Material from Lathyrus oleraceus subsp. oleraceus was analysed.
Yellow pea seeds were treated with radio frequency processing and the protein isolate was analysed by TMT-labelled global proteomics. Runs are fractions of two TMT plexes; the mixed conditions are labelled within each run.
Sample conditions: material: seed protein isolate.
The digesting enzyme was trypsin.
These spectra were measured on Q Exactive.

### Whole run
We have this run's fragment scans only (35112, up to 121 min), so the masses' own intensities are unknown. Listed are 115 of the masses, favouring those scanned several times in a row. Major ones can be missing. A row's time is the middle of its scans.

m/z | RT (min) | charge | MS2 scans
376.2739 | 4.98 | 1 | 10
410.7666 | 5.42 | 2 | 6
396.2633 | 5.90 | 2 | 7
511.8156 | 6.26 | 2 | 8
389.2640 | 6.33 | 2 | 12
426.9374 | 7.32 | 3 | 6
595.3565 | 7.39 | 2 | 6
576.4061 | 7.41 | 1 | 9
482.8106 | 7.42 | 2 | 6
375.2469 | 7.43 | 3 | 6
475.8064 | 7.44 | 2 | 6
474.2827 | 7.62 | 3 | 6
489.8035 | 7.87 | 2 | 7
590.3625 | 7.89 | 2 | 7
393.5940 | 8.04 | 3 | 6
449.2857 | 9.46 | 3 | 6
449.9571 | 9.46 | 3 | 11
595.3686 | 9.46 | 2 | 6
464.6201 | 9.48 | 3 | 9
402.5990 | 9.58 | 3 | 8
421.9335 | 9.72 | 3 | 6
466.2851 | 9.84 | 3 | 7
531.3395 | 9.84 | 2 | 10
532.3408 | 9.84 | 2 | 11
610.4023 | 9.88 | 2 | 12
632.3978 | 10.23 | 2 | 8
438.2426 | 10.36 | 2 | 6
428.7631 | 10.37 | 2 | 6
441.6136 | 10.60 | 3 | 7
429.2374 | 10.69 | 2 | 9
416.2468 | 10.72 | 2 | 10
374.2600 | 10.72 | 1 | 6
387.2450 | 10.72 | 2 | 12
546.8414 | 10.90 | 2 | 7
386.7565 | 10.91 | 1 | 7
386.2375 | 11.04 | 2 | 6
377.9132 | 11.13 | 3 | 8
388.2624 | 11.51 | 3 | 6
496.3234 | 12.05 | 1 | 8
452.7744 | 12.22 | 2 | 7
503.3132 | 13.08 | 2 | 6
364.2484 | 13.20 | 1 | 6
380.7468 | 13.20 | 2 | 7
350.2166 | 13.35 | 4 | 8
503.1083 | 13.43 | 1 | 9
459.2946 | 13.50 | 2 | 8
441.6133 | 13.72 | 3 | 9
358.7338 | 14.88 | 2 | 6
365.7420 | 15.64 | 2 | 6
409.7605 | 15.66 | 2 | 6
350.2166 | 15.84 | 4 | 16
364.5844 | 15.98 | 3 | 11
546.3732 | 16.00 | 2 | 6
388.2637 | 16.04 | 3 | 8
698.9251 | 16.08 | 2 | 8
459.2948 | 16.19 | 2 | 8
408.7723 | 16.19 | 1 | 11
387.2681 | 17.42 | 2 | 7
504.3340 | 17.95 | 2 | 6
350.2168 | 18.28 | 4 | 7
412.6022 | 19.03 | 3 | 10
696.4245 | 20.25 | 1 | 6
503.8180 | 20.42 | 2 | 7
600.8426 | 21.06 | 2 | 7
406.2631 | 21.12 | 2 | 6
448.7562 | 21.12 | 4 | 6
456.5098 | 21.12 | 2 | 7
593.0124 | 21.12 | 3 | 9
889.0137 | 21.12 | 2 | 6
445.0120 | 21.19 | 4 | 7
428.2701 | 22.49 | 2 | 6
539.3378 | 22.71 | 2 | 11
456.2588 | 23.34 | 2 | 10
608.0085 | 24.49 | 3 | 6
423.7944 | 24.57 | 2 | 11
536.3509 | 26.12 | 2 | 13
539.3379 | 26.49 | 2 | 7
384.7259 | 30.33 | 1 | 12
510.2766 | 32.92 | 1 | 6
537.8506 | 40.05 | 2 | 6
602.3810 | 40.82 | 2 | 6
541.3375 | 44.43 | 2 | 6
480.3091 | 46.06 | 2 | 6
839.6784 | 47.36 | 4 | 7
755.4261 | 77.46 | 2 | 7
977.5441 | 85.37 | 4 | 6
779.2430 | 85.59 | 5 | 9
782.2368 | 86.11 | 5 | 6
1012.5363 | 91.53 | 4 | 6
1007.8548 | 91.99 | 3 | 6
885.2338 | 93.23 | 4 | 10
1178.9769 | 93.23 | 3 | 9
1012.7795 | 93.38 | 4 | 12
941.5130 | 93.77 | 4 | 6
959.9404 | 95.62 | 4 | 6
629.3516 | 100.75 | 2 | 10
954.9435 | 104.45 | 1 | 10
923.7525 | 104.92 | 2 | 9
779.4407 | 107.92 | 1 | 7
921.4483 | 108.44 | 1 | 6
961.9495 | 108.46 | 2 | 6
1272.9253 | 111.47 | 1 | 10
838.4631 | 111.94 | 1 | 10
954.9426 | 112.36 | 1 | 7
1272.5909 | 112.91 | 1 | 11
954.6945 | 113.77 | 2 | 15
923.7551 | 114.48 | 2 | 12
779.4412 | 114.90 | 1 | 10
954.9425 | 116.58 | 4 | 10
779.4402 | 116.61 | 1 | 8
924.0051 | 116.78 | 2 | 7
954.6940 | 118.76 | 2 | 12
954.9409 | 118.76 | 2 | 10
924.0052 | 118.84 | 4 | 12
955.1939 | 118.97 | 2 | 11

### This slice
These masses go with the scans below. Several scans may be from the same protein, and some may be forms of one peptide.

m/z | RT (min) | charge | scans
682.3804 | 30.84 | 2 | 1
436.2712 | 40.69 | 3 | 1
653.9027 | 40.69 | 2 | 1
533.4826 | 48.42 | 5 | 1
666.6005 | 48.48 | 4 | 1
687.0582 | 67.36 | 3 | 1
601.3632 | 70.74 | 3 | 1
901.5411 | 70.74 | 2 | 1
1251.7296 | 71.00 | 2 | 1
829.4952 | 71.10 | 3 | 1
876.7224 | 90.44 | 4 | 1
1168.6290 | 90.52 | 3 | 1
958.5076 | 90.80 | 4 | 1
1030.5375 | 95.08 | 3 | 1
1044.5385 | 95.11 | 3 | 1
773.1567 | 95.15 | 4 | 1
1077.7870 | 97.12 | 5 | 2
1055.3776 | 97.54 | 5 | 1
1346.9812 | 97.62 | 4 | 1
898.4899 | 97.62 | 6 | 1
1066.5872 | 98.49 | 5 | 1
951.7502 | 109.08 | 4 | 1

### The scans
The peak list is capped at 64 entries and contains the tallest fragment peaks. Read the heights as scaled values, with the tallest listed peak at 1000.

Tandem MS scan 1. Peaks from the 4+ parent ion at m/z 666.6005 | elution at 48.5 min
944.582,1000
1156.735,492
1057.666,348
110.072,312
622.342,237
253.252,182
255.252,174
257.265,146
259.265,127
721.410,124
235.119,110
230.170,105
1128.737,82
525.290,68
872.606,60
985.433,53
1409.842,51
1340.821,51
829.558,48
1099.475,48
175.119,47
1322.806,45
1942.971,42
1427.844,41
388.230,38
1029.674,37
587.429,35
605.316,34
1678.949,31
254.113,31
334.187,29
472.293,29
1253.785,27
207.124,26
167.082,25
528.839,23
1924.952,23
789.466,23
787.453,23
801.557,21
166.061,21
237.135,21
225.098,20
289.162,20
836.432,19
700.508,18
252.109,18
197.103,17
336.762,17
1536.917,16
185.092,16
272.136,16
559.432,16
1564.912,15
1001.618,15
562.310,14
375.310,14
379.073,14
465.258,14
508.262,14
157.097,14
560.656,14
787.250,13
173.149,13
Fragment assignments: [(175.119, "y1 +R"), (289.162, "y2 +N"), (388.230, "y3 +V"), (525.290, "y4 +H"), (622.342, "y5 +P"), (721.410, "y6 +V"), (836.432, "y7 +D"), (985.433, "y8 +C[+45.9877]"), (1099.475, "y9 +N"), (587.429, "b1 +[+229.1629]-K[+229.1629]"), (700.508, "b2 +L"), (829.558, "b3 +E"), (944.582, "b4 +D"), (1057.666, "b5 +I"), (1156.735, "b6 +V"), (1253.785, "b7 +P"), (1340.821, "b8 +S"), (1427.844, "b9 +S"), (1564.912, "b10 +H"), (1678.949, "b11 +N"), (1942.971, "b13 +C[+45.9877]D"), (272.136, "y2-NH3"), (508.262, "y4-NH3"), (605.316, "y5-NH3"), (1322.806, "b8-H2O"), (1409.842, "b9-H2O"), (1924.952, "b13-H2O"), (559.432, "a1"), (801.557, "a3"), (1029.674, "a5"), (1128.737, "a6"), (1536.917, "a10"), (157.097, "internal-PS-CO"), (167.082, "internal-PS-H2O"), (185.092, "internal-PS"), (197.103, "internal-SH-CO"), (207.124, "internal-PH-CO"), (225.098, "internal-SH"), (235.119, "internal-PH"), (237.135, "internal-HV"), (252.109, "internal-HN"), (334.187, "internal-VPH"), (379.073, "internal-NC[+45.9877]D"), (110.072, "imm(H)"), (230.170, "tag ion")]
Top hit: [+229.1629]-K[+229.1629]LEDIVPSSHNC[+45.9877]DVPHVNR
Est. probability: 0.90

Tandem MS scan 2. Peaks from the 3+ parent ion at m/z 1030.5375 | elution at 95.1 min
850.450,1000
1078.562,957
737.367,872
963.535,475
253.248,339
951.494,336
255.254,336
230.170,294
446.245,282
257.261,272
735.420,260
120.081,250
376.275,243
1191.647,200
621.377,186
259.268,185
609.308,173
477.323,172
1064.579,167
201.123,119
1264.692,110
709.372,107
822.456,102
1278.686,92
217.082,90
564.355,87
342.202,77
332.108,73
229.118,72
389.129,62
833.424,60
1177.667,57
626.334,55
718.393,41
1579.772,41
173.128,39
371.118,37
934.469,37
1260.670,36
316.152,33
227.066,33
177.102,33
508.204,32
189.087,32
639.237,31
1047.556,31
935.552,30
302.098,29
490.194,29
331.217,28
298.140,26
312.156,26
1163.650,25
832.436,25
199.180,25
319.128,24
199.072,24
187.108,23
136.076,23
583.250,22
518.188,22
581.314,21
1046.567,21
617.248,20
Fragment assignments: [(376.275, "y1 +K[TMT6plex]"), (477.323, "y2 +T"), (564.355, "y3 +S"), (621.377, "y4 +G"), (735.420, "y5 +N"), (951.494, "y7 +TD"), (1064.579, "y8 +L"), (1177.667, "y9 +L"), (1264.692, "y10 +S"), (331.217, "b1 +[TMT6plex]-T"), (446.245, "b2 +D"), (609.308, "b3 +Y"), (737.367, "b4 +Q"), (850.450, "b5 +L"), (963.535, "b6 +I"), (1078.562, "b7 +D"), (1191.647, "b8 +I"), (1278.686, "b9 +S"), (1579.772, "b12 +EDG"), (718.393, "y5-NH3"), (934.469, "y7-NH3"), (1046.567, "y8-H2O"), (1047.556, "y8-NH3"), (832.436, "b5-H2O"), (833.424, "b5-NH3"), (1260.670, "b9-H2O"), (581.314, "a3"), (709.372, "a4"), (822.456, "a5"), (1163.650, "a8"), (173.128, "internal-IS-CO"), (187.108, "internal-VS"), (189.087, "internal-ST"), (199.072, "internal-SE-H2O"), (201.123, "internal-IS"), (217.082, "internal-SE"), (229.118, "internal-ID"), (298.140, "internal-DIS-H2O"), (302.098, "internal-EDG"), (316.152, "internal-DIS"), (332.108, "internal-SED"), (342.202, "internal-LID"), (389.129, "internal-SEDG"), (120.081, "imm(F)"), (136.076, "imm(Y)"), (230.170, "tag ion")]
Top hit: [TMT6plex]-TDYQLIDISEDGFVSLLTDNGSTK[TMT6plex]
Est. probability: 0.99

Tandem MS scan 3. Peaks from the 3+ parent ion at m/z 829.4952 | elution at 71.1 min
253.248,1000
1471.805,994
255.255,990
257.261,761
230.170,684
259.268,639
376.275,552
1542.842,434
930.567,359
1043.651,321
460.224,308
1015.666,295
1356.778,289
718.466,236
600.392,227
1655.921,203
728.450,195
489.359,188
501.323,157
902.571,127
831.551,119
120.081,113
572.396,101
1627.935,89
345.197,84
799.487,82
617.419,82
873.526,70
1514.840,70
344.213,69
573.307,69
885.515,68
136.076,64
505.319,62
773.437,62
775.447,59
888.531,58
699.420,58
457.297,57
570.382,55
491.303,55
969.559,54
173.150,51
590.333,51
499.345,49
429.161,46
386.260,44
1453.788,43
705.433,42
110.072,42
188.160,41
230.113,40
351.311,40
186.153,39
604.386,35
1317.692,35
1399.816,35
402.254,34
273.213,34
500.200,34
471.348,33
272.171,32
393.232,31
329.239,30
Fragment assignments: [(376.275, "y1 +K[TMT6plex]"), (489.359, "y2 +I"), (617.419, "y3 +Q"), (718.466, "y4 +T"), (831.551, "y5 +L"), (1015.666, "y7 +AL"), (345.197, "b1 +[TMT6plex]-D"), (460.224, "b2 +D"), (573.307, "b3 +L"), (930.567, "b4 +K[TMT6plex]"), (1043.651, "b5 +L"), (1356.778, "b8 +PTD"), (1471.805, "b9 +D"), (1542.842, "b10 +A"), (1655.921, "b11 +L"), (471.348, "y2-H2O"), (600.392, "y3-NH3"), (1453.788, "b9-H2O"), (902.571, "a4"), (1514.840, "a10"), (1627.935, "a11"), (230.113, "internal-TQ"), (429.161, "internal-PTDD"), (500.200, "internal-PTDDA"), (230.170, "tag ion")]
Top hit: [TMT6plex]-DDLK[TMT6plex]LPTDDALLTQIK[TMT6plex]
Est. probability: 0.99

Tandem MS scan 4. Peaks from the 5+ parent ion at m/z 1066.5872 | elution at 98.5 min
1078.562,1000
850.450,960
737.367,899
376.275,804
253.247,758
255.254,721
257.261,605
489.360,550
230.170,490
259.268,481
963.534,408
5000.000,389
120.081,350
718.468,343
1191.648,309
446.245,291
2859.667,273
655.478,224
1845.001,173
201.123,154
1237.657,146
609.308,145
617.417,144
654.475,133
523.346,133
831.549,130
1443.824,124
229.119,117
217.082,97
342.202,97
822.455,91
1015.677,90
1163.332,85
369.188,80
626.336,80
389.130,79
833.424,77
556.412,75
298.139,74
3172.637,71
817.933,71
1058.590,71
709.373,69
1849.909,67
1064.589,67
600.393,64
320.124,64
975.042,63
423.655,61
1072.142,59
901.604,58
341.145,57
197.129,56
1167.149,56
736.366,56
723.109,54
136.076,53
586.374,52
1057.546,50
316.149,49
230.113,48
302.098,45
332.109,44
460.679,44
Fragment assignments: [(376.275, "y1 +K[TMT6plex]"), (489.360, "y2 +I"), (617.417, "y3 +Q"), (718.468, "y4 +T"), (831.549, "y5 +L"), (1015.677, "y7 +AL"), (1443.824, "y11"), (2859.667, "y20"), (446.245, "b2 +[TMT6plex]-TD"), (609.308, "b3 +Y"), (737.367, "b4 +Q"), (850.450, "b5 +L"), (963.534, "b6 +I"), (1078.562, "b7 +D"), (1191.648, "b8 +I"), (600.393, "y3-NH3"), (833.424, "b5-NH3"), (709.373, "a4"), (822.455, "a5"), (201.123, "internal-IS"), (217.082, "internal-SE"), (229.119, "internal-ID"), (230.113, "internal-TQ"), (298.139, "internal-DIS-H2O"), (302.098, "internal-EDG"), (316.149, "internal-DIS"), (320.124, "internal-DGF"), (332.109, "internal-SED"), (342.202, "internal-LID"), (389.130, "internal-SEDG"), (586.374, "internal-DLK[TMT6plex]"), (120.081, "imm(F)"), (136.076, "imm(Y)"), (230.170, "tag ion")]
Top hit: [TMT6plex]-TDYQLIDISEDGFVSLLTDNGSTK[TMT6plex]DDLK[TMT6plex]LPTDDALLTQIK[TMT6plex] with an M+1 precursor
Est. probability: 0.60
Other contenders: [TMT6plex]-TDYQLIDISEDGFVSLLTDN[Deamidated]GSTK[TMT6plex]DDLK[TMT6plex]LPTDDALLTQIK[TMT6plex] [0.30]
A deamidated peptide is hard to tell from a heavier isotope of the unmodified one.

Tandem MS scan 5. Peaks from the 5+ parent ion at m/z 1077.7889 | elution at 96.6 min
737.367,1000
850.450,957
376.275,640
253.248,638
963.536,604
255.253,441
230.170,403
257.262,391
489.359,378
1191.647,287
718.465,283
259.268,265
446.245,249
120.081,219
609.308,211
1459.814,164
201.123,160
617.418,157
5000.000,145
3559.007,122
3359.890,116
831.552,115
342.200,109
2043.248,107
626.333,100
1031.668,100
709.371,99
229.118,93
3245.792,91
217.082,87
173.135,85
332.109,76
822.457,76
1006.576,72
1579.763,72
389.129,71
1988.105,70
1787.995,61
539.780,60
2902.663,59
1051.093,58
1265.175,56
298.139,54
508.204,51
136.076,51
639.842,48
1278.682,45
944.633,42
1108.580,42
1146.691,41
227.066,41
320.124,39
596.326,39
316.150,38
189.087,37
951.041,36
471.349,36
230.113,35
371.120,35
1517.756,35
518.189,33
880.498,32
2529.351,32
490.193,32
Fragment assignments: [(376.275, "y1 +K[TMT6plex]"), (489.359, "y2 +I"), (617.418, "y3 +Q"), (718.465, "y4 +T"), (831.552, "y5 +L"), (944.633, "y6 +L"), (1031.668, "y7 +S"), (1146.691, "y8 +D"), (1459.814, "y11 +PTD"), (2043.248, "y14 +LK[TMT6plex]L"), (2902.663, "y20"), (3359.890, "y24"), (446.245, "b2 +[TMT6plex]-TD"), (609.308, "b3 +Y"), (737.367, "b4 +Q"), (850.450, "b5 +L"), (963.536, "b6 +I"), (1191.647, "b8 +DI"), (1278.682, "b9 +S"), (1579.763, "b12 +EDG"), (471.349, "y2-H2O"), (709.371, "a4"), (822.457, "a5"), (189.087, "internal-SE-CO"), (201.123, "internal-IS"), (217.082, "internal-SE"), (229.118, "internal-ID"), (230.113, "internal-TQ"), (298.139, "internal-DIS-H2O"), (316.150, "internal-DIS"), (320.124, "internal-DGF"), (332.109, "internal-SED"), (342.200, "internal-LID"), (389.129, "internal-SEDG"), (120.081, "imm(F)"), (136.076, "imm(Y)"), (230.170, "tag ion")]
Top hit: [TMT6plex]-TDYQLIDISEDGFVSLLTENGNTK[TMT6plex]DDLK[TMT6plex]LPTDDSLLTQIK[TMT6plex]
Est. probability: 0.99

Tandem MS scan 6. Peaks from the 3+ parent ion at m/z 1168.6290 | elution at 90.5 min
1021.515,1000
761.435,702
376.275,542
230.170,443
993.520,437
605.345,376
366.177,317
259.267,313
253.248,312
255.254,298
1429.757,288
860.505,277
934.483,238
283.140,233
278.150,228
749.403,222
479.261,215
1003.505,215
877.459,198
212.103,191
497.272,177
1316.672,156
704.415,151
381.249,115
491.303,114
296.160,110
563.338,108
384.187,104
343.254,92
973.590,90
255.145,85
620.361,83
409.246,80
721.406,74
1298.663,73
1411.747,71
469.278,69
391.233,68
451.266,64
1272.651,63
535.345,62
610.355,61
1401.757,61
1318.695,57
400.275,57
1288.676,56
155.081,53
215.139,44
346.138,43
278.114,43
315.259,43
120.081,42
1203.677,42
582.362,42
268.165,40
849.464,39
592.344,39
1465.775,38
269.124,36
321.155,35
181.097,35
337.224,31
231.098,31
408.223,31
Fragment assignments: [(376.275, "y1 +K[TMT6plex]"), (491.303, "y2 +D"), (605.345, "y3 +N"), (704.415, "y4 +V"), (761.435, "y5 +G"), (860.505, "y6 +V"), (973.590, "y7 +L"), (1203.677, "y9 +TE"), (1318.695, "y10 +D"), (1465.775, "y11 +F"), (343.254, "b1 +[TMT6plex]-L"), (400.275, "b2 +G"), (563.338, "b3 +Y"), (620.361, "b4 +G"), (749.403, "b5 +E"), (877.459, "b6 +Q"), (934.483, "b7 +G"), (1021.515, "b8 +S"), (1316.672, "b11 +PPT"), (1429.757, "b12 +I"), (1003.505, "b8-H2O"), (1298.663, "b11-H2O"), (1411.747, "b12-H2O"), (315.259, "a1"), (535.345, "a3"), (721.406, "a5"), (849.464, "a6"), (993.520, "a8"), (1288.676, "a11"), (1401.757, "a12"), (155.081, "internal-PG"), (212.103, "internal-PGG"), (215.139, "internal-TI"), (231.098, "internal-TE"), (268.165, "internal-IPG"), (278.114, "internal-GYG"), (278.150, "internal-PPT-H2O"), (283.140, "internal-PGGA"), (296.160, "internal-PPT"), (384.187, "internal-PGGAT"), (409.246, "internal-PPTI"), (497.272, "internal-PGGATL"), (120.081, "imm(F)"), (230.170, "tag ion")]
Top hit: [TMT6plex]-LGYGEQGSPPTIPGGATLIFDTELVGVNDK[TMT6plex]
Est. probability: 0.99

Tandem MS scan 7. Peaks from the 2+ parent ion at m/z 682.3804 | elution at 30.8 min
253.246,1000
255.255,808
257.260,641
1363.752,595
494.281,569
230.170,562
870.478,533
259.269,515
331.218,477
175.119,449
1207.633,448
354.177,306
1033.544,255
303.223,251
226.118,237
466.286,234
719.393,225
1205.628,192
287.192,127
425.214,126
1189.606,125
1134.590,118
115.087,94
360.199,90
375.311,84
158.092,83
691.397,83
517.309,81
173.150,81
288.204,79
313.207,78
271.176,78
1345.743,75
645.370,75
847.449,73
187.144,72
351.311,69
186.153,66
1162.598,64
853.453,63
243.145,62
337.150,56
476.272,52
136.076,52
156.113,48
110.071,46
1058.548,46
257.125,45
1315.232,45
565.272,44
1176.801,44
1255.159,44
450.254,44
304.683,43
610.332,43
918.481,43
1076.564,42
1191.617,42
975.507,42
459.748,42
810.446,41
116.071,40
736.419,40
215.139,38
Fragment assignments: [(175.119, "y1 +R"), (288.204, "y2 +I"), (517.309, "y5 +AGT"), (645.370, "y6 +Q"), (870.478, "y8 +PQ"), (1033.544, "y9 +Y"), (331.218, "b1 +[TMT6plex]-T"), (494.281, "b2 +Y"), (719.393, "b4 +PQ"), (847.449, "b5 +Q"), (918.481, "b6 +A"), (975.507, "b7 +G"), (1076.564, "b8 +T"), (158.092, "y1-NH3"), (271.176, "y2-NH3"), (853.453, "y8-NH3"), (476.272, "b2-H2O"), (1058.548, "b8-H2O"), (303.223, "a1"), (466.286, "a2"), (691.397, "a4"), (1363.752, "precursor"), (257.125, "internal-QAG"), (354.177, "internal-PQQ"), (425.214, "internal-PQQA"), (136.076, "imm(Y)"), (230.170, "tag ion")]
Top hit: [TMT6plex]-TYPQQAGTIR
Est. probability: 0.99

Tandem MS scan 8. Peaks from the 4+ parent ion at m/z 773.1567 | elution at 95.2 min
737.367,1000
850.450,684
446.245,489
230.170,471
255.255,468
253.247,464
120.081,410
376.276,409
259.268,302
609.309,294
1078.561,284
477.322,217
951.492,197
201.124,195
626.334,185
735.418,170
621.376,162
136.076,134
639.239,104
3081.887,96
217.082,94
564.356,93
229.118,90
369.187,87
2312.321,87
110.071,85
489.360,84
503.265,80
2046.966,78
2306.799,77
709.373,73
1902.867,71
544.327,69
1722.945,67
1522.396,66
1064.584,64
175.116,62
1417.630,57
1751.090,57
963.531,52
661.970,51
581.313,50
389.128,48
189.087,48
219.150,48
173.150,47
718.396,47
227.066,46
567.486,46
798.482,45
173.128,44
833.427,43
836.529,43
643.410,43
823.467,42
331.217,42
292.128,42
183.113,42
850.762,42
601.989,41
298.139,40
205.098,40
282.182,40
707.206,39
The same neutral mass as scan 2, in a different charge state and at about the same time. The peaks in common include that scan's b7, y1, y2, y3, y4, y5, y7 and y8.
Fragment assignments: [(376.276, "y1 +K[TMT6plex]"), (477.322, "y2 +T"), (564.356, "y3 +S"), (621.376, "y4 +G"), (735.418, "y5 +N"), (951.492, "y7 +TD"), (1064.584, "y8 +L"), (331.217, "b1 +[TMT6plex]-T"), (446.245, "b2 +D"), (609.309, "b3 +Y"), (737.367, "b4 +Q"), (850.450, "b5 +L"), (963.531, "b6 +I"), (1078.561, "b7 +D"), (718.396, "y5-NH3"), (833.427, "b5-NH3"), (581.313, "a3"), (709.373, "a4"), (173.128, "internal-IS-CO"), (183.113, "internal-IS-H2O"), (189.087, "internal-ST"), (201.124, "internal-IS"), (205.098, "internal-GF"), (217.082, "internal-SE"), (229.118, "internal-ID"), (292.128, "internal-YQ"), (389.128, "internal-SEDG"), (120.081, "imm(F)"), (136.076, "imm(Y)"), (230.170, "tag ion")]
Top hit: [TMT6plex]-TDYQLIDISEDGFVSLLTDNGSTK[TMT6plex]
Est. probability: 0.99

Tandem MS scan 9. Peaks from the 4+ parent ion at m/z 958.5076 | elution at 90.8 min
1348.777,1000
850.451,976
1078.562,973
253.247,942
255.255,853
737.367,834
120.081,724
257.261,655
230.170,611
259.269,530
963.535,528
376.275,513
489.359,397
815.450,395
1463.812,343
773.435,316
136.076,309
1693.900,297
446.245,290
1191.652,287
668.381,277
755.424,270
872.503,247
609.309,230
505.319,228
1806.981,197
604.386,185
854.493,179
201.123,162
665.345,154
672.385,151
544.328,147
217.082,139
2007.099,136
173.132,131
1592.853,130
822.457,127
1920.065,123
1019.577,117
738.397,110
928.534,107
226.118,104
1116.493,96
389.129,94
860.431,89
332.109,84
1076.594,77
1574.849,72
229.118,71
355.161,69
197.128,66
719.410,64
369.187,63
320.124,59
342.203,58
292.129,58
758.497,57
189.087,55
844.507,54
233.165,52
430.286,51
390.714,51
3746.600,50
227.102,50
Relative to scan 5, this peptide measures about 1553.91 Da lighter. Recurring here: that scan's b2, b3, b4, b5, b6, b8, y1 and y2. Moved by the same mass: scan 5's y20 to 1348.777 (y8 here).
Fragment assignments: [(376.275, "y1 +K[TMT6plex]"), (489.359, "y2 +L"), (604.386, "y3 +D"), (719.410, "y4 +D"), (1348.777, "y8"), (446.245, "b2 +[TMT6plex]-TD"), (609.309, "b3 +Y"), (737.367, "b4 +Q"), (850.451, "b5 +L"), (963.535, "b6 +I"), (1078.562, "b7 +D"), (1191.652, "b8 +I"), (1574.849, "y10-NH3"), (822.457, "a5"), (189.087, "internal-SE-CO"), (201.123, "internal-IS"), (217.082, "internal-SE"), (229.118, "internal-ID"), (292.129, "internal-YQ"), (320.124, "internal-DGF"), (332.109, "internal-SED"), (342.203, "internal-LID"), (389.129, "internal-SEDG"), (120.081, "imm(F)"), (136.076, "imm(Y)"), (230.170, "tag ion")]
Top hit: [TMT6plex]-TDYQLIDISEDGFVSLLTENGNTK[TMT6plex]DDLK[TMT6plex]
Est. probability: 0.90

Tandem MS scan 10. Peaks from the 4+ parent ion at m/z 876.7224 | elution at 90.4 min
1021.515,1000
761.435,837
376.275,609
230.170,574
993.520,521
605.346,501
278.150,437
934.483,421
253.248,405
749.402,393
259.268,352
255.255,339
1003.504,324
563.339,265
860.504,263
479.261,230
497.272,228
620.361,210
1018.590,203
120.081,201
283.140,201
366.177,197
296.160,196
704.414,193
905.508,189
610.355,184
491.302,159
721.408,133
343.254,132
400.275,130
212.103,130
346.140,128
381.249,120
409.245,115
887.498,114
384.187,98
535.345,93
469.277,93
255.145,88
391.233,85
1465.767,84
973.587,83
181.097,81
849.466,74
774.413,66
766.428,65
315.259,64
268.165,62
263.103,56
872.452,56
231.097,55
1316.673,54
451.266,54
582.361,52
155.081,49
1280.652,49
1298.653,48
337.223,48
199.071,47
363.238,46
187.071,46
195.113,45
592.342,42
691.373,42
Same neutral mass as scan 6, at another charge and at about the same time. The peaks in common include scan 6's y1, y2, y3, y4, y5, y6, y7 and y11.
Fragment assignments: [(376.275, "y1 +K[TMT6plex]"), (491.302, "y2 +D"), (605.346, "y3 +N"), (704.414, "y4 +V"), (761.435, "y5 +G"), (860.504, "y6 +V"), (973.587, "y7 +L"), (1465.767, "y11"), (343.254, "b1 +[TMT6plex]-L"), (400.275, "b2 +G"), (563.339, "b3 +Y"), (620.361, "b4 +G"), (749.402, "b5 +E"), (934.483, "b7 +QG"), (1021.515, "b8 +S"), (1316.673, "b11 +PPT"), (1003.504, "b8-H2O"), (1298.653, "b11-H2O"), (315.259, "a1"), (535.345, "a3"), (721.408, "a5"), (993.520, "a8"), (155.081, "internal-PG"), (187.071, "internal-GE"), (195.113, "internal-PP"), (212.103, "internal-PGG"), (231.097, "internal-TE"), (263.103, "internal-FD"), (268.165, "internal-IPG"), (278.150, "internal-PPT-H2O"), (283.140, "internal-PGGA"), (296.160, "internal-PPT"), (384.187, "internal-PGGAT"), (409.245, "internal-PPTI"), (497.272, "internal-PGGATL"), (120.081, "imm(F)"), (230.170, "tag ion")]
Top hit: [TMT6plex]-LGYGEQGSPPTIPGGATLIFDTELVGVNDK[TMT6plex]
Est. probability: 0.99

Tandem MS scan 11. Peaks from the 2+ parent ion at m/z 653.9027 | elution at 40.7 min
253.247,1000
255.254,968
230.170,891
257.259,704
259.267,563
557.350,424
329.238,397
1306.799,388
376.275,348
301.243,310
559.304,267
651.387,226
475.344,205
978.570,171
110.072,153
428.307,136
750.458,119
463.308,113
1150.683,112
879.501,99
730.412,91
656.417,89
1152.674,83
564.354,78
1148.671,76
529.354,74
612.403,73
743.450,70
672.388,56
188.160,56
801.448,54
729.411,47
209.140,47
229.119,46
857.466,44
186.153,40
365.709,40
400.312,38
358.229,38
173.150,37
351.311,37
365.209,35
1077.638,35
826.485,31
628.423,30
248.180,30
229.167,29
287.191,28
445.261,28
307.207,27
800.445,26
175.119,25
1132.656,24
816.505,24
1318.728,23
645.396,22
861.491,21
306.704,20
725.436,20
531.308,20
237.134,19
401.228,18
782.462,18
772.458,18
Fragment assignments: [(376.275, "y1 +K[TMT6plex]"), (463.308, "y2 +S"), (564.354, "y3 +T"), (651.387, "y4 +S"), (750.458, "y5 +V"), (879.501, "y6 +E"), (978.570, "y7 +V"), (329.238, "b1 +[TMT6plex]-V"), (428.307, "b2 +V"), (557.350, "b3 +E"), (656.417, "b4 +V"), (743.450, "b5 +S"), (861.491, "y6-H2O"), (725.436, "b5-H2O"), (826.485, "b6-H2O"), (301.243, "a1"), (400.312, "a2"), (529.354, "a3"), (628.423, "a4"), (1306.799, "precursor"), (230.170, "tag ion")]
Top hit: [TMT6plex]-VVEVSTSK[TMT6plex]
Est. probability: 0.99

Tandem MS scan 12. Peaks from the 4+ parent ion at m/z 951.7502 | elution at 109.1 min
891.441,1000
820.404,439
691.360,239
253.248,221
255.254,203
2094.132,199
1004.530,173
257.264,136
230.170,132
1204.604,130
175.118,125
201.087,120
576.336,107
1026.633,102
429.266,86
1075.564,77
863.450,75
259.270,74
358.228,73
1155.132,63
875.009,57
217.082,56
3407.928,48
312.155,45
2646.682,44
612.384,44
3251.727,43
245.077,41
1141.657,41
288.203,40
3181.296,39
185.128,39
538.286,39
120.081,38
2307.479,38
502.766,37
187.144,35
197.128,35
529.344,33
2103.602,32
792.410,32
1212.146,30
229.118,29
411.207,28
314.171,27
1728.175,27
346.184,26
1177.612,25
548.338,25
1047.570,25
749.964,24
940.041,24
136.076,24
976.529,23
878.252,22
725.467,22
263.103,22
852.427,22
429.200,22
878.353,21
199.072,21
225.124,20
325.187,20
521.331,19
Fragment assignments: [(175.118, "y1 +R"), (288.203, "y2 +L"), (529.344, "y4 +QL"), (358.228, "b1 +[TMT6plex]-Q"), (429.266, "b2 +A"), (576.336, "b3 +F"), (691.360, "b4 +D"), (820.404, "b5 +E"), (891.441, "b6 +A"), (1004.530, "b7 +I"), (1075.564, "b8 +A"), (1204.604, "b9 +E"), (612.384, "y5-CH4SO"), (725.467, "y6-CH4SO"), (1026.633, "y9-CH4SO"), (1141.657, "y10-CH4SO"), (2094.132, "y16-CH4SO"), (548.338, "a3"), (792.410, "a5"), (863.450, "a6"), (976.529, "a7"), (1047.570, "a8"), (185.128, "internal-AI"), (199.072, "internal-DT-H2O"), (201.087, "internal-EA"), (217.082, "internal-DT"), (229.118, "internal-LD"), (245.077, "internal-DE"), (263.103, "internal-FD"), (314.171, "internal-EAI"), (429.200, "internal-DEAI"), (521.331, "internal-YK[TMT6plex]"), (120.081, "imm(F)"), (136.076, "imm(Y)"), (230.170, "tag ion")]
Top hit: [TMT6plex]-QAFDEAIAELDTLSEESYK[TMT6plex]DSTLIM[Oxidation]QLLR
Est. probability: 0.90

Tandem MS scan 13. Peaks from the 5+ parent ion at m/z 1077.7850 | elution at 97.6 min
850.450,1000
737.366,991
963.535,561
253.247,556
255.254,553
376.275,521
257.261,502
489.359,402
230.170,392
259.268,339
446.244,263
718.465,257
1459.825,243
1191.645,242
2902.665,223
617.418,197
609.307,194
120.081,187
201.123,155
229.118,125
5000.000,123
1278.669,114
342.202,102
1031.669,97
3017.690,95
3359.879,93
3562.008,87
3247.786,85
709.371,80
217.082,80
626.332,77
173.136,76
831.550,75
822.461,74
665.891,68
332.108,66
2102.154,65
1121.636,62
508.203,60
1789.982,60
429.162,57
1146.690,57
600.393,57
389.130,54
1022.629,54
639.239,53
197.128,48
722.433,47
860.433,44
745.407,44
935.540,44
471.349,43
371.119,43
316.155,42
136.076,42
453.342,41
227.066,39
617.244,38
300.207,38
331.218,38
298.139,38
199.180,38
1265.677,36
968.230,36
Same precursor as scan 5. Recurring here: scan 5's y3, y4, y5, y7, y8, y11, y20 and y24.
Fragment assignments: [(376.275, "y1 +K[TMT6plex]"), (489.359, "y2 +I"), (617.418, "y3 +Q"), (718.465, "y4 +T"), (831.550, "y5 +L"), (1031.669, "y7 +SL"), (1146.690, "y8 +D"), (1459.825, "y11 +PTD"), (2902.665, "y20"), (968.230, "y20 3+"), (3359.879, "y24"), (331.218, "b1 +[TMT6plex]-T"), (446.244, "b2 +D"), (609.307, "b3 +Y"), (737.366, "b4 +Q"), (850.450, "b5 +L"), (963.535, "b6 +I"), (1191.645, "b8 +DI"), (1278.669, "b9 +S"), (471.349, "y2-H2O"), (600.393, "y3-NH3"), (709.371, "a4"), (822.461, "a5"), (935.540, "a6"), (201.123, "internal-IS"), (217.082, "internal-SE"), (229.118, "internal-ID"), (332.108, "internal-SED"), (342.202, "internal-LID"), (389.130, "internal-SEDG"), (429.162, "internal-PTDD"), (120.081, "imm(F)"), (136.076, "imm(Y)"), (230.170, "tag ion")]
Top hit: [TMT6plex]-TDYQLIDISEDGFVSLLTENGNTK[TMT6plex]DDLK[TMT6plex]LPTDDSLLTQIK[TMT6plex]
Est. probability: 0.90

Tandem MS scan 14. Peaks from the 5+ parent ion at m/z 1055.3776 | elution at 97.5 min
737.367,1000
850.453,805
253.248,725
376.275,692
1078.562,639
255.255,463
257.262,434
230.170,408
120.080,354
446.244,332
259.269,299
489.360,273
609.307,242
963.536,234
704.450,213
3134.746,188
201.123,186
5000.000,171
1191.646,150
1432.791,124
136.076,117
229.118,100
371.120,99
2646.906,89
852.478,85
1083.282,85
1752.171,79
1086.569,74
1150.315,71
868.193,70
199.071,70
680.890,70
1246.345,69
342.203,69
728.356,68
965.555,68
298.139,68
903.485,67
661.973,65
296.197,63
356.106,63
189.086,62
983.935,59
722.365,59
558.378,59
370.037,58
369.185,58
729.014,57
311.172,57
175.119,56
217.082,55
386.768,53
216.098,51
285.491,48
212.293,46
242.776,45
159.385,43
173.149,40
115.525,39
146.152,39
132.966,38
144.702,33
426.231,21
Fragment assignments: [(376.275, "y1 +K[TMT6plex]"), (489.360, "y2 +I"), (704.450, "y4 +SQ"), (3134.746, "y23"), (1083.282, "y24 3+ +L"), (446.244, "b2 +[TMT6plex]-TD"), (609.307, "b3 +Y"), (737.367, "b4 +Q"), (850.453, "b5 +L"), (963.536, "b6 +I"), (1078.562, "b7 +D"), (1191.646, "b8 +I"), (189.086, "internal-SE-CO"), (199.071, "internal-SE-H2O"), (201.123, "internal-IS"), (216.098, "internal-SQ"), (217.082, "internal-SE"), (229.118, "internal-ID"), (342.203, "internal-LID"), (120.080, "imm(F)"), (136.076, "imm(Y)"), (230.170, "tag ion")]
Top hit: [TMT6plex]-TDYQLIDISEDGFVSLLTESGGTK[TMT6plex]DDLK[TMT6plex]LPSDDSLLSQIK[TMT6plex]
Est. probability: 0.90

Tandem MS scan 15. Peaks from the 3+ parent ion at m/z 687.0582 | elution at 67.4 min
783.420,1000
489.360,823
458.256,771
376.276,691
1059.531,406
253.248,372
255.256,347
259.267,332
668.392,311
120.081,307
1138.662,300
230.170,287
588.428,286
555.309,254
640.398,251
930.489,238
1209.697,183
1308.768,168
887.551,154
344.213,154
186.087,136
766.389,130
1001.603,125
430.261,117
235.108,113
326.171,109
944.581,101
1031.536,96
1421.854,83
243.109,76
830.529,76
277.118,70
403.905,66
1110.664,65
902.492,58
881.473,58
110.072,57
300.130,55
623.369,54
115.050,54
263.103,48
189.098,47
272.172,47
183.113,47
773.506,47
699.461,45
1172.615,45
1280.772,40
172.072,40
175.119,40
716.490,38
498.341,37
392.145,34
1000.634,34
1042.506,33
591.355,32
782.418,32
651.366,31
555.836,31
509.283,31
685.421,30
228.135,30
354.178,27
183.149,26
Fragment assignments: [(376.276, "y1 +K[TMT6plex]"), (489.360, "y2 +I"), (588.428, "y3 +V"), (716.490, "y4 +Q"), (773.506, "y5 +G"), (830.529, "y6 +G"), (887.551, "y7 +G"), (1000.634, "y8 +L"), (344.213, "b1 +[TMT6plex]-N"), (458.256, "b2 +N"), (555.309, "b3 +P"), (668.392, "b4 +I"), (783.420, "b5 +D"), (930.489, "b6 +F"), (1059.531, "b7 +E"), (1172.615, "b8 +L"), (699.461, "y4-NH3"), (651.366, "b4-NH3"), (766.389, "b5-NH3"), (1042.506, "b7-NH3"), (430.261, "a2"), (640.398, "a4"), (902.492, "a6"), (1031.536, "a7"), (115.050, "internal-GG"), (172.072, "internal-GGG"), (186.087, "internal-GQ"), (228.135, "internal-QV"), (235.108, "internal-DF-CO"), (243.109, "internal-GGQ"), (263.103, "internal-DF"), (277.118, "internal-FE"), (300.130, "internal-GGGQ"), (326.171, "internal-PID"), (392.145, "internal-DFE"), (120.081, "imm(F)"), (230.170, "tag ion")]
Top hit: [TMT6plex]-NNPIDFELGGGQVIK[TMT6plex]
Est. probability: 0.99

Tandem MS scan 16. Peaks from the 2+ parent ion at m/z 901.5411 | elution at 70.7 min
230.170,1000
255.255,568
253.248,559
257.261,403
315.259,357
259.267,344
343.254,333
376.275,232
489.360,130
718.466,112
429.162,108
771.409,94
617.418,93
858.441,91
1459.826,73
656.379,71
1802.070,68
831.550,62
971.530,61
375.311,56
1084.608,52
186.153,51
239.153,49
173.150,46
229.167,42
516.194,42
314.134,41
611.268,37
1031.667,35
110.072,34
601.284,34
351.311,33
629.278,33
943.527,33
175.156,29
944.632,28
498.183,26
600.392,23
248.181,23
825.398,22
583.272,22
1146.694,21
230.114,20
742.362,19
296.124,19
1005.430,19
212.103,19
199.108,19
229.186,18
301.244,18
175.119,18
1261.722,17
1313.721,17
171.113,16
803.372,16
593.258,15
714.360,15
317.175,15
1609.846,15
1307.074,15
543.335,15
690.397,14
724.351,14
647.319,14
Relative to scan 13, the neutral mass is about 3582.82 Da lighter. The peaks in common include that scan's y1, y2, y3, y4, y5, y7, y8 and y11.
Fragment assignments: [(376.275, "y1 +K[TMT6plex]"), (489.360, "y2 +I"), (617.418, "y3 +Q"), (718.466, "y4 +T"), (831.550, "y5 +L"), (944.632, "y6 +L"), (1031.667, "y7 +S"), (1146.694, "y8 +D"), (1261.722, "y9 +D"), (1459.826, "y11 +PT"), (343.254, "b1 +[TMT6plex]-L"), (656.379, "b4 +PTD"), (771.409, "b5 +D"), (858.441, "b6 +S"), (971.530, "b7 +L"), (1084.608, "b8 +L"), (1313.721, "b10 +TQ"), (600.392, "y3-NH3"), (315.259, "a1"), (943.527, "a7"), (1802.070, "precursor"), (296.124, "internal-PTD-H2O"), (314.134, "internal-PTD"), (429.162, "internal-PTDD"), (516.194, "internal-PTDDS"), (629.278, "internal-PTDDSL"), (230.170, "tag ion")]
Top hit: [TMT6plex]-LPTDDSLLTQIK[TMT6plex]
Est. probability: 0.99

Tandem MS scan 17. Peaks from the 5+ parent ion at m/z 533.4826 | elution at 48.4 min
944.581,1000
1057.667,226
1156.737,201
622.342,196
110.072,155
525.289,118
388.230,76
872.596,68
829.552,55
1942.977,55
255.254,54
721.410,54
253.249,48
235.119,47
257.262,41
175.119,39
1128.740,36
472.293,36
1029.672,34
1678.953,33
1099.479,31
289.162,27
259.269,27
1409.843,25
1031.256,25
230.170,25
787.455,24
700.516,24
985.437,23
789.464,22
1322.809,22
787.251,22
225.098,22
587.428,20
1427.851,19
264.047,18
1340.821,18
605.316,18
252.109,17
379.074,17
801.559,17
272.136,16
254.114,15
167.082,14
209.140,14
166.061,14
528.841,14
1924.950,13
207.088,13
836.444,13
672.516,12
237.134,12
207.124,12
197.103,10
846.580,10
The same neutral mass as scan 1, in a different charge state and at about the same time. Recurring here: that scan's y2, y3, y4, y5, y6, y7, y8 and y9.
Fragment assignments: [(175.119, "y1 +R"), (289.162, "y2 +N"), (388.230, "y3 +V"), (525.289, "y4 +H"), (622.342, "y5 +P"), (721.410, "y6 +V"), (836.444, "y7 +D"), (985.437, "y8 +C[+45.9877]"), (1099.479, "y9 +N"), (587.428, "b1 +[+229.1629]-K[+229.1629]"), (700.516, "b2 +L"), (829.552, "b3 +E"), (944.581, "b4 +D"), (1057.667, "b5 +I"), (1156.737, "b6 +V"), (1340.821, "b8 +PS"), (1427.851, "b9 +S"), (1678.953, "b11 +HN"), (1942.977, "b13 +C[+45.9877]D"), (272.136, "y2-NH3"), (605.316, "y5-NH3"), (1322.809, "b8-H2O"), (1409.843, "b9-H2O"), (1924.950, "b13-H2O"), (672.516, "a2"), (801.559, "a3"), (1029.672, "a5"), (1128.740, "a6"), (197.103, "internal-SH-CO"), (207.088, "internal-SH-H2O"), (207.124, "internal-PH-CO"), (209.140, "internal-HV-CO"), (225.098, "internal-SH"), (235.119, "internal-PH"), (237.134, "internal-HV"), (252.109, "internal-HN"), (264.047, "internal-NC[+45.9877]"), (379.074, "internal-NC[+45.9877]D"), (110.072, "imm(H)"), (230.170, "tag ion")]
Top hit: [+229.1629]-K[+229.1629]LEDIVPSSHNC[+45.9877]DVPHVNR
Est. probability: 0.90

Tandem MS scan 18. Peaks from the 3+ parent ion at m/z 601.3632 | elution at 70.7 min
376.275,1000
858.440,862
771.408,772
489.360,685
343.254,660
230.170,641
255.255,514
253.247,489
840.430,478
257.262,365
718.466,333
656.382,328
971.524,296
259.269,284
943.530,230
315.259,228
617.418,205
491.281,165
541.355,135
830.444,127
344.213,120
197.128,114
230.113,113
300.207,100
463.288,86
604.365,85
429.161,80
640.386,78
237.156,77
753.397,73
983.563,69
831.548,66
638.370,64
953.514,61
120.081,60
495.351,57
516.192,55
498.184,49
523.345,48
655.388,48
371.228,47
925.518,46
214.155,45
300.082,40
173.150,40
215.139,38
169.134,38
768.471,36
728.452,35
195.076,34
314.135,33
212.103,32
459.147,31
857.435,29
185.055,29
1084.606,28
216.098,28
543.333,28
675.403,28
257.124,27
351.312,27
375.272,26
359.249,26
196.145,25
The same neutral mass as scan 16, at another charge and at about the same time. Shared peaks include that scan's b6, b7, b8, y1, y2, y3, y4 and y5.
Fragment assignments: [(376.275, "y1 +K[TMT6plex]"), (489.360, "y2 +I"), (617.418, "y3 +Q"), (718.466, "y4 +T"), (831.548, "y5 +L"), (343.254, "b1 +[TMT6plex]-L"), (541.355, "b3 +PT"), (656.382, "b4 +D"), (771.408, "b5 +D"), (858.440, "b6 +S"), (971.524, "b7 +L"), (1084.606, "b8 +L"), (359.249, "y1-NH3"), (523.345, "b3-H2O"), (638.370, "b4-H2O"), (753.397, "b5-H2O"), (840.430, "b6-H2O"), (953.514, "b7-H2O"), (315.259, "a1"), (830.444, "a6"), (943.530, "a7"), (197.128, "internal-LT-H2O"), (212.103, "internal-TQ-H2O"), (215.139, "internal-LT"), (230.113, "internal-TQ"), (314.135, "internal-PTD"), (429.161, "internal-PTDD"), (516.192, "internal-PTDDS"), (230.170, "tag ion")]
Top hit: [TMT6plex]-LPTDDSLLTQIK[TMT6plex]
Est. probability: 0.99

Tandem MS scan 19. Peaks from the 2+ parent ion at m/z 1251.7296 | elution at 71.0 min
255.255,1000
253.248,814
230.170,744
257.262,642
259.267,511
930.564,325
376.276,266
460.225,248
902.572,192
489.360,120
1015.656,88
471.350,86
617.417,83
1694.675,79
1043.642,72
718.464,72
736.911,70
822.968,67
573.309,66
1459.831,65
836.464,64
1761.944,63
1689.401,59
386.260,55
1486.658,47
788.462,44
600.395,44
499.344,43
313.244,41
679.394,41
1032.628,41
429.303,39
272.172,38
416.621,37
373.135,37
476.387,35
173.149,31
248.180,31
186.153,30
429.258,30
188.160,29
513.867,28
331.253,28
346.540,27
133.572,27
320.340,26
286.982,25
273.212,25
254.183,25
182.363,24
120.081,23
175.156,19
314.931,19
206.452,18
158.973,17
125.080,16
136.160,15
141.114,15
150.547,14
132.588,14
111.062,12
Relative to scan 18, this peptide measures about 700.38 Da heavier. The peaks in common include that scan's y1, y2, y3 and y4. Moved by the same mass: that scan's b1 to 1043.642 (b5 here).
Fragment assignments: [(376.276, "y1 +K[TMT6plex]"), (489.360, "y2 +I"), (617.417, "y3 +Q"), (718.464, "y4 +T"), (1459.831, "y11"), (460.225, "b2 +[TMT6plex]-DD"), (573.309, "b3 +L"), (930.564, "b4 +K[TMT6plex]"), (1043.642, "b5 +L"), (836.464, "b11 2+"), (471.350, "y2-H2O"), (600.395, "y3-NH3"), (902.572, "a4"), (1015.656, "a5"), (230.170, "tag ion")]
Top hit: [TMT6plex]-DDLK[TMT6plex]LPTDDSLLTQIK[TMT6plex]
Est. probability: 0.90

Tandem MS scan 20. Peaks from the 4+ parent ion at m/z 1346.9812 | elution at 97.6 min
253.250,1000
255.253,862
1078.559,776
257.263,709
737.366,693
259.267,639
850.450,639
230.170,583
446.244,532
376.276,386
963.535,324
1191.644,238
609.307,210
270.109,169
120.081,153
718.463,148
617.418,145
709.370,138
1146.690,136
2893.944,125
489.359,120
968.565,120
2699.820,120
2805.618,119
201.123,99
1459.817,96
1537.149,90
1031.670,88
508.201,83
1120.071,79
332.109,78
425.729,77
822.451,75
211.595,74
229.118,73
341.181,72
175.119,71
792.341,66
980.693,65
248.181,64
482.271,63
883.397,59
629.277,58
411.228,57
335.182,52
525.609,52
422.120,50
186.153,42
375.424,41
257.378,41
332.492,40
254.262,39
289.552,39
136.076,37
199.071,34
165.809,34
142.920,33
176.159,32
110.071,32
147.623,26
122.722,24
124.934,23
The same neutral mass as scan 13, at another charge and at about the same time. Recurring here: that scan's b8, y1, y2, y3, y4, y7, y8 and y11.
Fragment assignments: [(376.276, "y1 +K[TMT6plex]"), (489.359, "y2 +I"), (617.418, "y3 +Q"), (718.463, "y4 +T"), (1031.670, "y7 +SLL"), (1146.690, "y8 +D"), (1459.817, "y11 +PTD"), (446.244, "b2 +[TMT6plex]-TD"), (609.307, "b3 +Y"), (737.366, "b4 +Q"), (850.450, "b5 +L"), (963.535, "b6 +I"), (1078.559, "b7 +D"), (1191.644, "b8 +I"), (709.370, "a4"), (822.451, "a5"), (201.123, "internal-IS"), (229.118, "internal-ID"), (332.109, "internal-SED"), (629.277, "internal-PTDDSL"), (120.081, "imm(F)"), (136.076, "imm(Y)"), (230.170, "tag ion")]
Top hit: [TMT6plex]-TDYQLIDISEDGFVSLLTENGNTK[TMT6plex]DDLK[TMT6plex]LPTDDSLLTQIK[TMT6plex]
Est. probability: 0.90

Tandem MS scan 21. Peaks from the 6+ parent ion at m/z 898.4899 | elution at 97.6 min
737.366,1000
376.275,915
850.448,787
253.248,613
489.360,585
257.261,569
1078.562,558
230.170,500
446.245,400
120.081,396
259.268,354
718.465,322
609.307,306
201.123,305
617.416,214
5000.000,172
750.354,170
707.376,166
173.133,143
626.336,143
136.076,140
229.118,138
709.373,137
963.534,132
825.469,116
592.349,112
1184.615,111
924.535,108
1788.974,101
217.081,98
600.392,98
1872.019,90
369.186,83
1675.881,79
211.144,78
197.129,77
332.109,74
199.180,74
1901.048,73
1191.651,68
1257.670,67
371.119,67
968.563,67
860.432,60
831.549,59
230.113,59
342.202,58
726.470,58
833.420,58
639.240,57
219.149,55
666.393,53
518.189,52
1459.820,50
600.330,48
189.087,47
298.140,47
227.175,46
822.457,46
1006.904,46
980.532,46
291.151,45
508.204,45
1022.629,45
Fragment assignments: [(376.275, "y1 +K[TMT6plex]"), (489.360, "y2 +I"), (617.416, "y3 +Q"), (718.465, "y4 +T"), (831.549, "y5 +L"), (1459.820, "y11"), (446.245, "b2 +[TMT6plex]-TD"), (609.307, "b3 +Y"), (737.366, "b4 +Q"), (850.448, "b5 +L"), (963.534, "b6 +I"), (1078.562, "b7 +D"), (1191.651, "b8 +I"), (600.392, "y3-NH3"), (833.420, "b5-NH3"), (709.373, "a4"), (822.457, "a5"), (189.087, "internal-SE-CO"), (199.180, "internal-LI-CO"), (201.123, "internal-IS"), (211.144, "internal-LP"), (217.081, "internal-SE"), (227.175, "internal-LI"), (229.118, "internal-ID"), (230.113, "internal-TQ"), (332.109, "internal-SED"), (342.202, "internal-LID"), (120.081, "imm(F)"), (136.076, "imm(Y)"), (230.170, "tag ion")]
Top hit: [TMT6plex]-TDYQLIDISEDGFVSLLTEN[Deamidated]GNTK[TMT6plex]DDLK[TMT6plex]LPTDDSLLTQIK[TMT6plex]
Est. probability: 0.50
Other contenders: [TMT6plex]-TDYQLIDISEDGFVSLLTENGNTK[TMT6plex]DDLK[TMT6plex]LPTDDSLLTQIK[TMT6plex] with an M+1 precursor [0.30]; [TMT6plex]-TDYQLIDISEDGFVSLLTENGN[Deamidated]TK[TMT6plex]DDLK[TMT6plex]LPTDDSLLTQIK[TMT6plex] [0.10]
A deamidated peptide is hard to tell from a heavier isotope of the unmodified one.

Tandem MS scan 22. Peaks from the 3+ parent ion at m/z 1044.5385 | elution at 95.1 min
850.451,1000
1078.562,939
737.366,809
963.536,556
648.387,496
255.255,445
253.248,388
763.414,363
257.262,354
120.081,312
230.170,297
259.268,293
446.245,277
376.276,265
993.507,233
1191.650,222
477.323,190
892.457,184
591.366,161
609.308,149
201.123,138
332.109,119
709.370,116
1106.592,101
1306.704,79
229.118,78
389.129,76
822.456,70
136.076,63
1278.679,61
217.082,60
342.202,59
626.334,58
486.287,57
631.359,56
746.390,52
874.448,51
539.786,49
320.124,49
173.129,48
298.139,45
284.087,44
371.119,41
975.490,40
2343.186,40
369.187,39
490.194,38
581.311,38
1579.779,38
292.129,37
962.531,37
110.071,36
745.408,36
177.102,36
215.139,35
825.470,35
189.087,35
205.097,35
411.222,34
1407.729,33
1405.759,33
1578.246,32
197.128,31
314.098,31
Against scan 9, this peptide measures about 699.41 Da lighter. The peaks in common include scan 9's b2, b3, b4, b5, b6, b7, b8 and y1.
Fragment assignments: [(376.276, "y1 +K[TMT6plex]"), (477.323, "y2 +T"), (591.366, "y3 +N"), (648.387, "y4 +G"), (763.414, "y5 +N[Deamidated]"), (892.457, "y6 +E"), (993.507, "y7 +T"), (1106.592, "y8 +L"), (1306.704, "y10 +SL"), (446.245, "b2 +[TMT6plex]-TD"), (609.308, "b3 +Y"), (737.366, "b4 +Q"), (850.451, "b5 +L"), (963.536, "b6 +I"), (1078.562, "b7 +D"), (1191.650, "b8 +I"), (1278.679, "b9 +S"), (1407.729, "b10 +E"), (1579.779, "b12 +DG"), (631.359, "y4-NH3"), (745.408, "y5-H2O"), (746.390, "y5-NH3"), (874.448, "y6-H2O"), (975.490, "y7-H2O"), (581.311, "a3"), (709.370, "a4"), (822.456, "a5"), (173.129, "internal-IS-CO"), (177.102, "internal-GF-CO"), (189.087, "internal-SE-CO"), (197.128, "internal-LT-H2O"), (201.123, "internal-IS"), (205.097, "internal-GF"), (215.139, "internal-LT"), (217.082, "internal-SE"), (229.118, "internal-ID"), (292.129, "internal-YQ"), (314.098, "internal-SED-H2O"), (320.124, "internal-DGF"), (332.109, "internal-SED"), (342.202, "internal-LID"), (389.129, "internal-SEDG"), (120.081, "imm(F)"), (136.076, "imm(Y)"), (230.170, "tag ion")]
Top hit: [TMT6plex]-TDYQLIDISEDGFVSLLTEN[Deamidated]GNTK[TMT6plex]
Est. probability: 0.99

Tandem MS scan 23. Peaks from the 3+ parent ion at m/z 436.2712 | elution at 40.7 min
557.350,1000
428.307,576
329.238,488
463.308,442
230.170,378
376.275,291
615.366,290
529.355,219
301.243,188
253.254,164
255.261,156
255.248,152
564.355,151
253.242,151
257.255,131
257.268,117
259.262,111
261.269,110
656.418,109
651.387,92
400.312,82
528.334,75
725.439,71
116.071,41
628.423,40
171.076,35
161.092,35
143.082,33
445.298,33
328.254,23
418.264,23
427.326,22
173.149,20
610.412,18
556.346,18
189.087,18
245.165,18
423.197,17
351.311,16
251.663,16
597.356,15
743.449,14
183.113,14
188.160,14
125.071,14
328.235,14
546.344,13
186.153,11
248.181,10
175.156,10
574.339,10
Same neutral mass as scan 11, at another charge and at about the same time. Recurring here: scan 11's b2, b3, b4, b5, y1, y2, y3 and y4.
Fragment assignments: [(376.275, "y1 +K[TMT6plex]"), (463.308, "y2 +S"), (564.355, "y3 +T"), (651.387, "y4 +S"), (329.238, "b1 +[TMT6plex]-V"), (428.307, "b2 +V"), (557.350, "b3 +E"), (656.418, "b4 +V"), (743.449, "b5 +S"), (445.298, "y2-H2O"), (546.344, "y3-H2O"), (725.439, "b5-H2O"), (301.243, "a1"), (400.312, "a2"), (529.355, "a3"), (628.423, "a4"), (161.092, "internal-ST-CO"), (171.076, "internal-ST-H2O"), (189.087, "internal-ST"), (230.170, "tag ion")]
Top hit: [TMT6plex]-VVEVSTSK[TMT6plex]
Est. probability: 0.99

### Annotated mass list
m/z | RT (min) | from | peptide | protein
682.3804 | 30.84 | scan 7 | [TMT6plex]-TYPQQAGTIR | Eukaryotic translation initiation factor 5A (A0A9D4WW44)
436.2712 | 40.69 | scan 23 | [TMT6plex]-VVEVSTSK[TMT6plex] | Eukaryotic translation initiation factor 5A (A0A9D4WW44)
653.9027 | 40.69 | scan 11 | [TMT6plex]-VVEVSTSK[TMT6plex] | Eukaryotic translation initiation factor 5A (A0A9D4WW44)
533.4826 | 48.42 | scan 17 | [+229.1629]-K[+229.1629]LEDIVPSSHNC[+45.9877]DVPHVNR | Eukaryotic translation initiation factor 5A (A0A9D4WW44)
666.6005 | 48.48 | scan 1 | [+229.1629]-K[+229.1629]LEDIVPSSHNC[+45.9877]DVPHVNR | Eukaryotic translation initiation factor 5A (A0A9D4WW44)
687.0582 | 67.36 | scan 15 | [TMT6plex]-NNPIDFELGGGQVIK[TMT6plex] | peptidylprolyl isomerase (A0A9D4XL02)
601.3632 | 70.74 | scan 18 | [TMT6plex]-LPTDDSLLTQIK[TMT6plex] | Eukaryotic translation initiation factor 5A (A0A9D4WW44)
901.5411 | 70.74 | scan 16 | [TMT6plex]-LPTDDSLLTQIK[TMT6plex] | Eukaryotic translation initiation factor 5A (A0A9D4WW44)
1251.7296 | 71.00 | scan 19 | [TMT6plex]-DDLK[TMT6plex]LPTDDSLLTQIK[TMT6plex] | Eukaryotic translation initiation factor 5A (A0A9D4WW44)
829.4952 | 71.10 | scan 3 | [TMT6plex]-DDLK[TMT6plex]LPTDDALLTQIK[TMT6plex] | a variant or close relative of Eukaryotic translation initiation factor 5A (A0A9D4WW44)
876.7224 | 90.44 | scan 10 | [TMT6plex]-LGYGEQGSPPTIPGGATLIFDTELVGVNDK[TMT6plex] | peptidylprolyl isomerase (A0A9D4XL02)
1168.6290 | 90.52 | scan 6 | [TMT6plex]-LGYGEQGSPPTIPGGATLIFDTELVGVNDK[TMT6plex] | peptidylprolyl isomerase (A0A9D4XL02)
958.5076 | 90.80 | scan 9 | [TMT6plex]-TDYQLIDISEDGFVSLLTENGNTK[TMT6plex]DDLK[TMT6plex] | Eukaryotic translation initiation factor 5A (A0A9D4WW44)
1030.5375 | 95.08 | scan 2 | [TMT6plex]-TDYQLIDISEDGFVSLLTDNGSTK[TMT6plex] | a variant or close relative of Eukaryotic translation initiation factor 5A (A0A9D4WW44)
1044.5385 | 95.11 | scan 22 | [TMT6plex]-TDYQLIDISEDGFVSLLTEN[Deamidated]GNTK[TMT6plex] | Eukaryotic translation initiation factor 5A (A0A9D4WW44)
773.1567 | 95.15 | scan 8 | [TMT6plex]-TDYQLIDISEDGFVSLLTDNGSTK[TMT6plex] | a variant or close relative of Eukaryotic translation initiation factor 5A (A0A9D4WW44)
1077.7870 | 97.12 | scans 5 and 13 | [TMT6plex]-TDYQLIDISEDGFVSLLTENGNTK[TMT6plex]DDLK[TMT6plex]LPTDDSLLTQIK[TMT6plex] | Eukaryotic translation initiation factor 5A (A0A9D4WW44)
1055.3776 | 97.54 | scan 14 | [TMT6plex]-TDYQLIDISEDGFVSLLTESGGTK[TMT6plex]DDLK[TMT6plex]LPSDDSLLSQIK[TMT6plex] | a variant or close relative of Eukaryotic translation initiation factor 5A (A0A9D4WW44)
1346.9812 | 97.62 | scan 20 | [TMT6plex]-TDYQLIDISEDGFVSLLTENGNTK[TMT6plex]DDLK[TMT6plex]LPTDDSLLTQIK[TMT6plex] | Eukaryotic translation initiation factor 5A (A0A9D4WW44)
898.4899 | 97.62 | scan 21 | [TMT6plex]-TDYQLIDISEDGFVSLLTEN[Deamidated]GNTK[TMT6plex]DDLK[TMT6plex]LPTDDSLLTQIK[TMT6plex] (uncertain) | Eukaryotic translation initiation factor 5A (A0A9D4WW44)
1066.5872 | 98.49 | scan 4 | [TMT6plex]-TDYQLIDISEDGFVSLLTDNGSTK[TMT6plex]DDLK[TMT6plex]LPTDDALLTQIK[TMT6plex] with an M+1 precursor (uncertain) | a variant or close relative of Eukaryotic translation initiation factor 5A (A0A9D4WW44)
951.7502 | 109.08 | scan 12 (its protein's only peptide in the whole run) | [TMT6plex]-QAFDEAIAELDTLSEESYK[TMT6plex]DSTLIM[Oxidation]QLLR | Growth-regulating factor 12 (A0A9D4YDV1) (rests on one peptide)

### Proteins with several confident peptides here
- Scans 1, 2, 3, 4, 5, 7, 8, 9, 11, 13, 14, 16, 17, 18, 19, 20, 21, 22 and 23: 12 peptides of Eukaryotic translation initiation factor 5A (KIW84_055598, A0A9D4WW44) or of its close relatives.
- Scans 6, 10 and 15: 2 peptides of peptidylprolyl isomerase (KIW84_046115, A0A9D4XL02). These scans cover residues 108-122 and 145-174 of its 186 residues.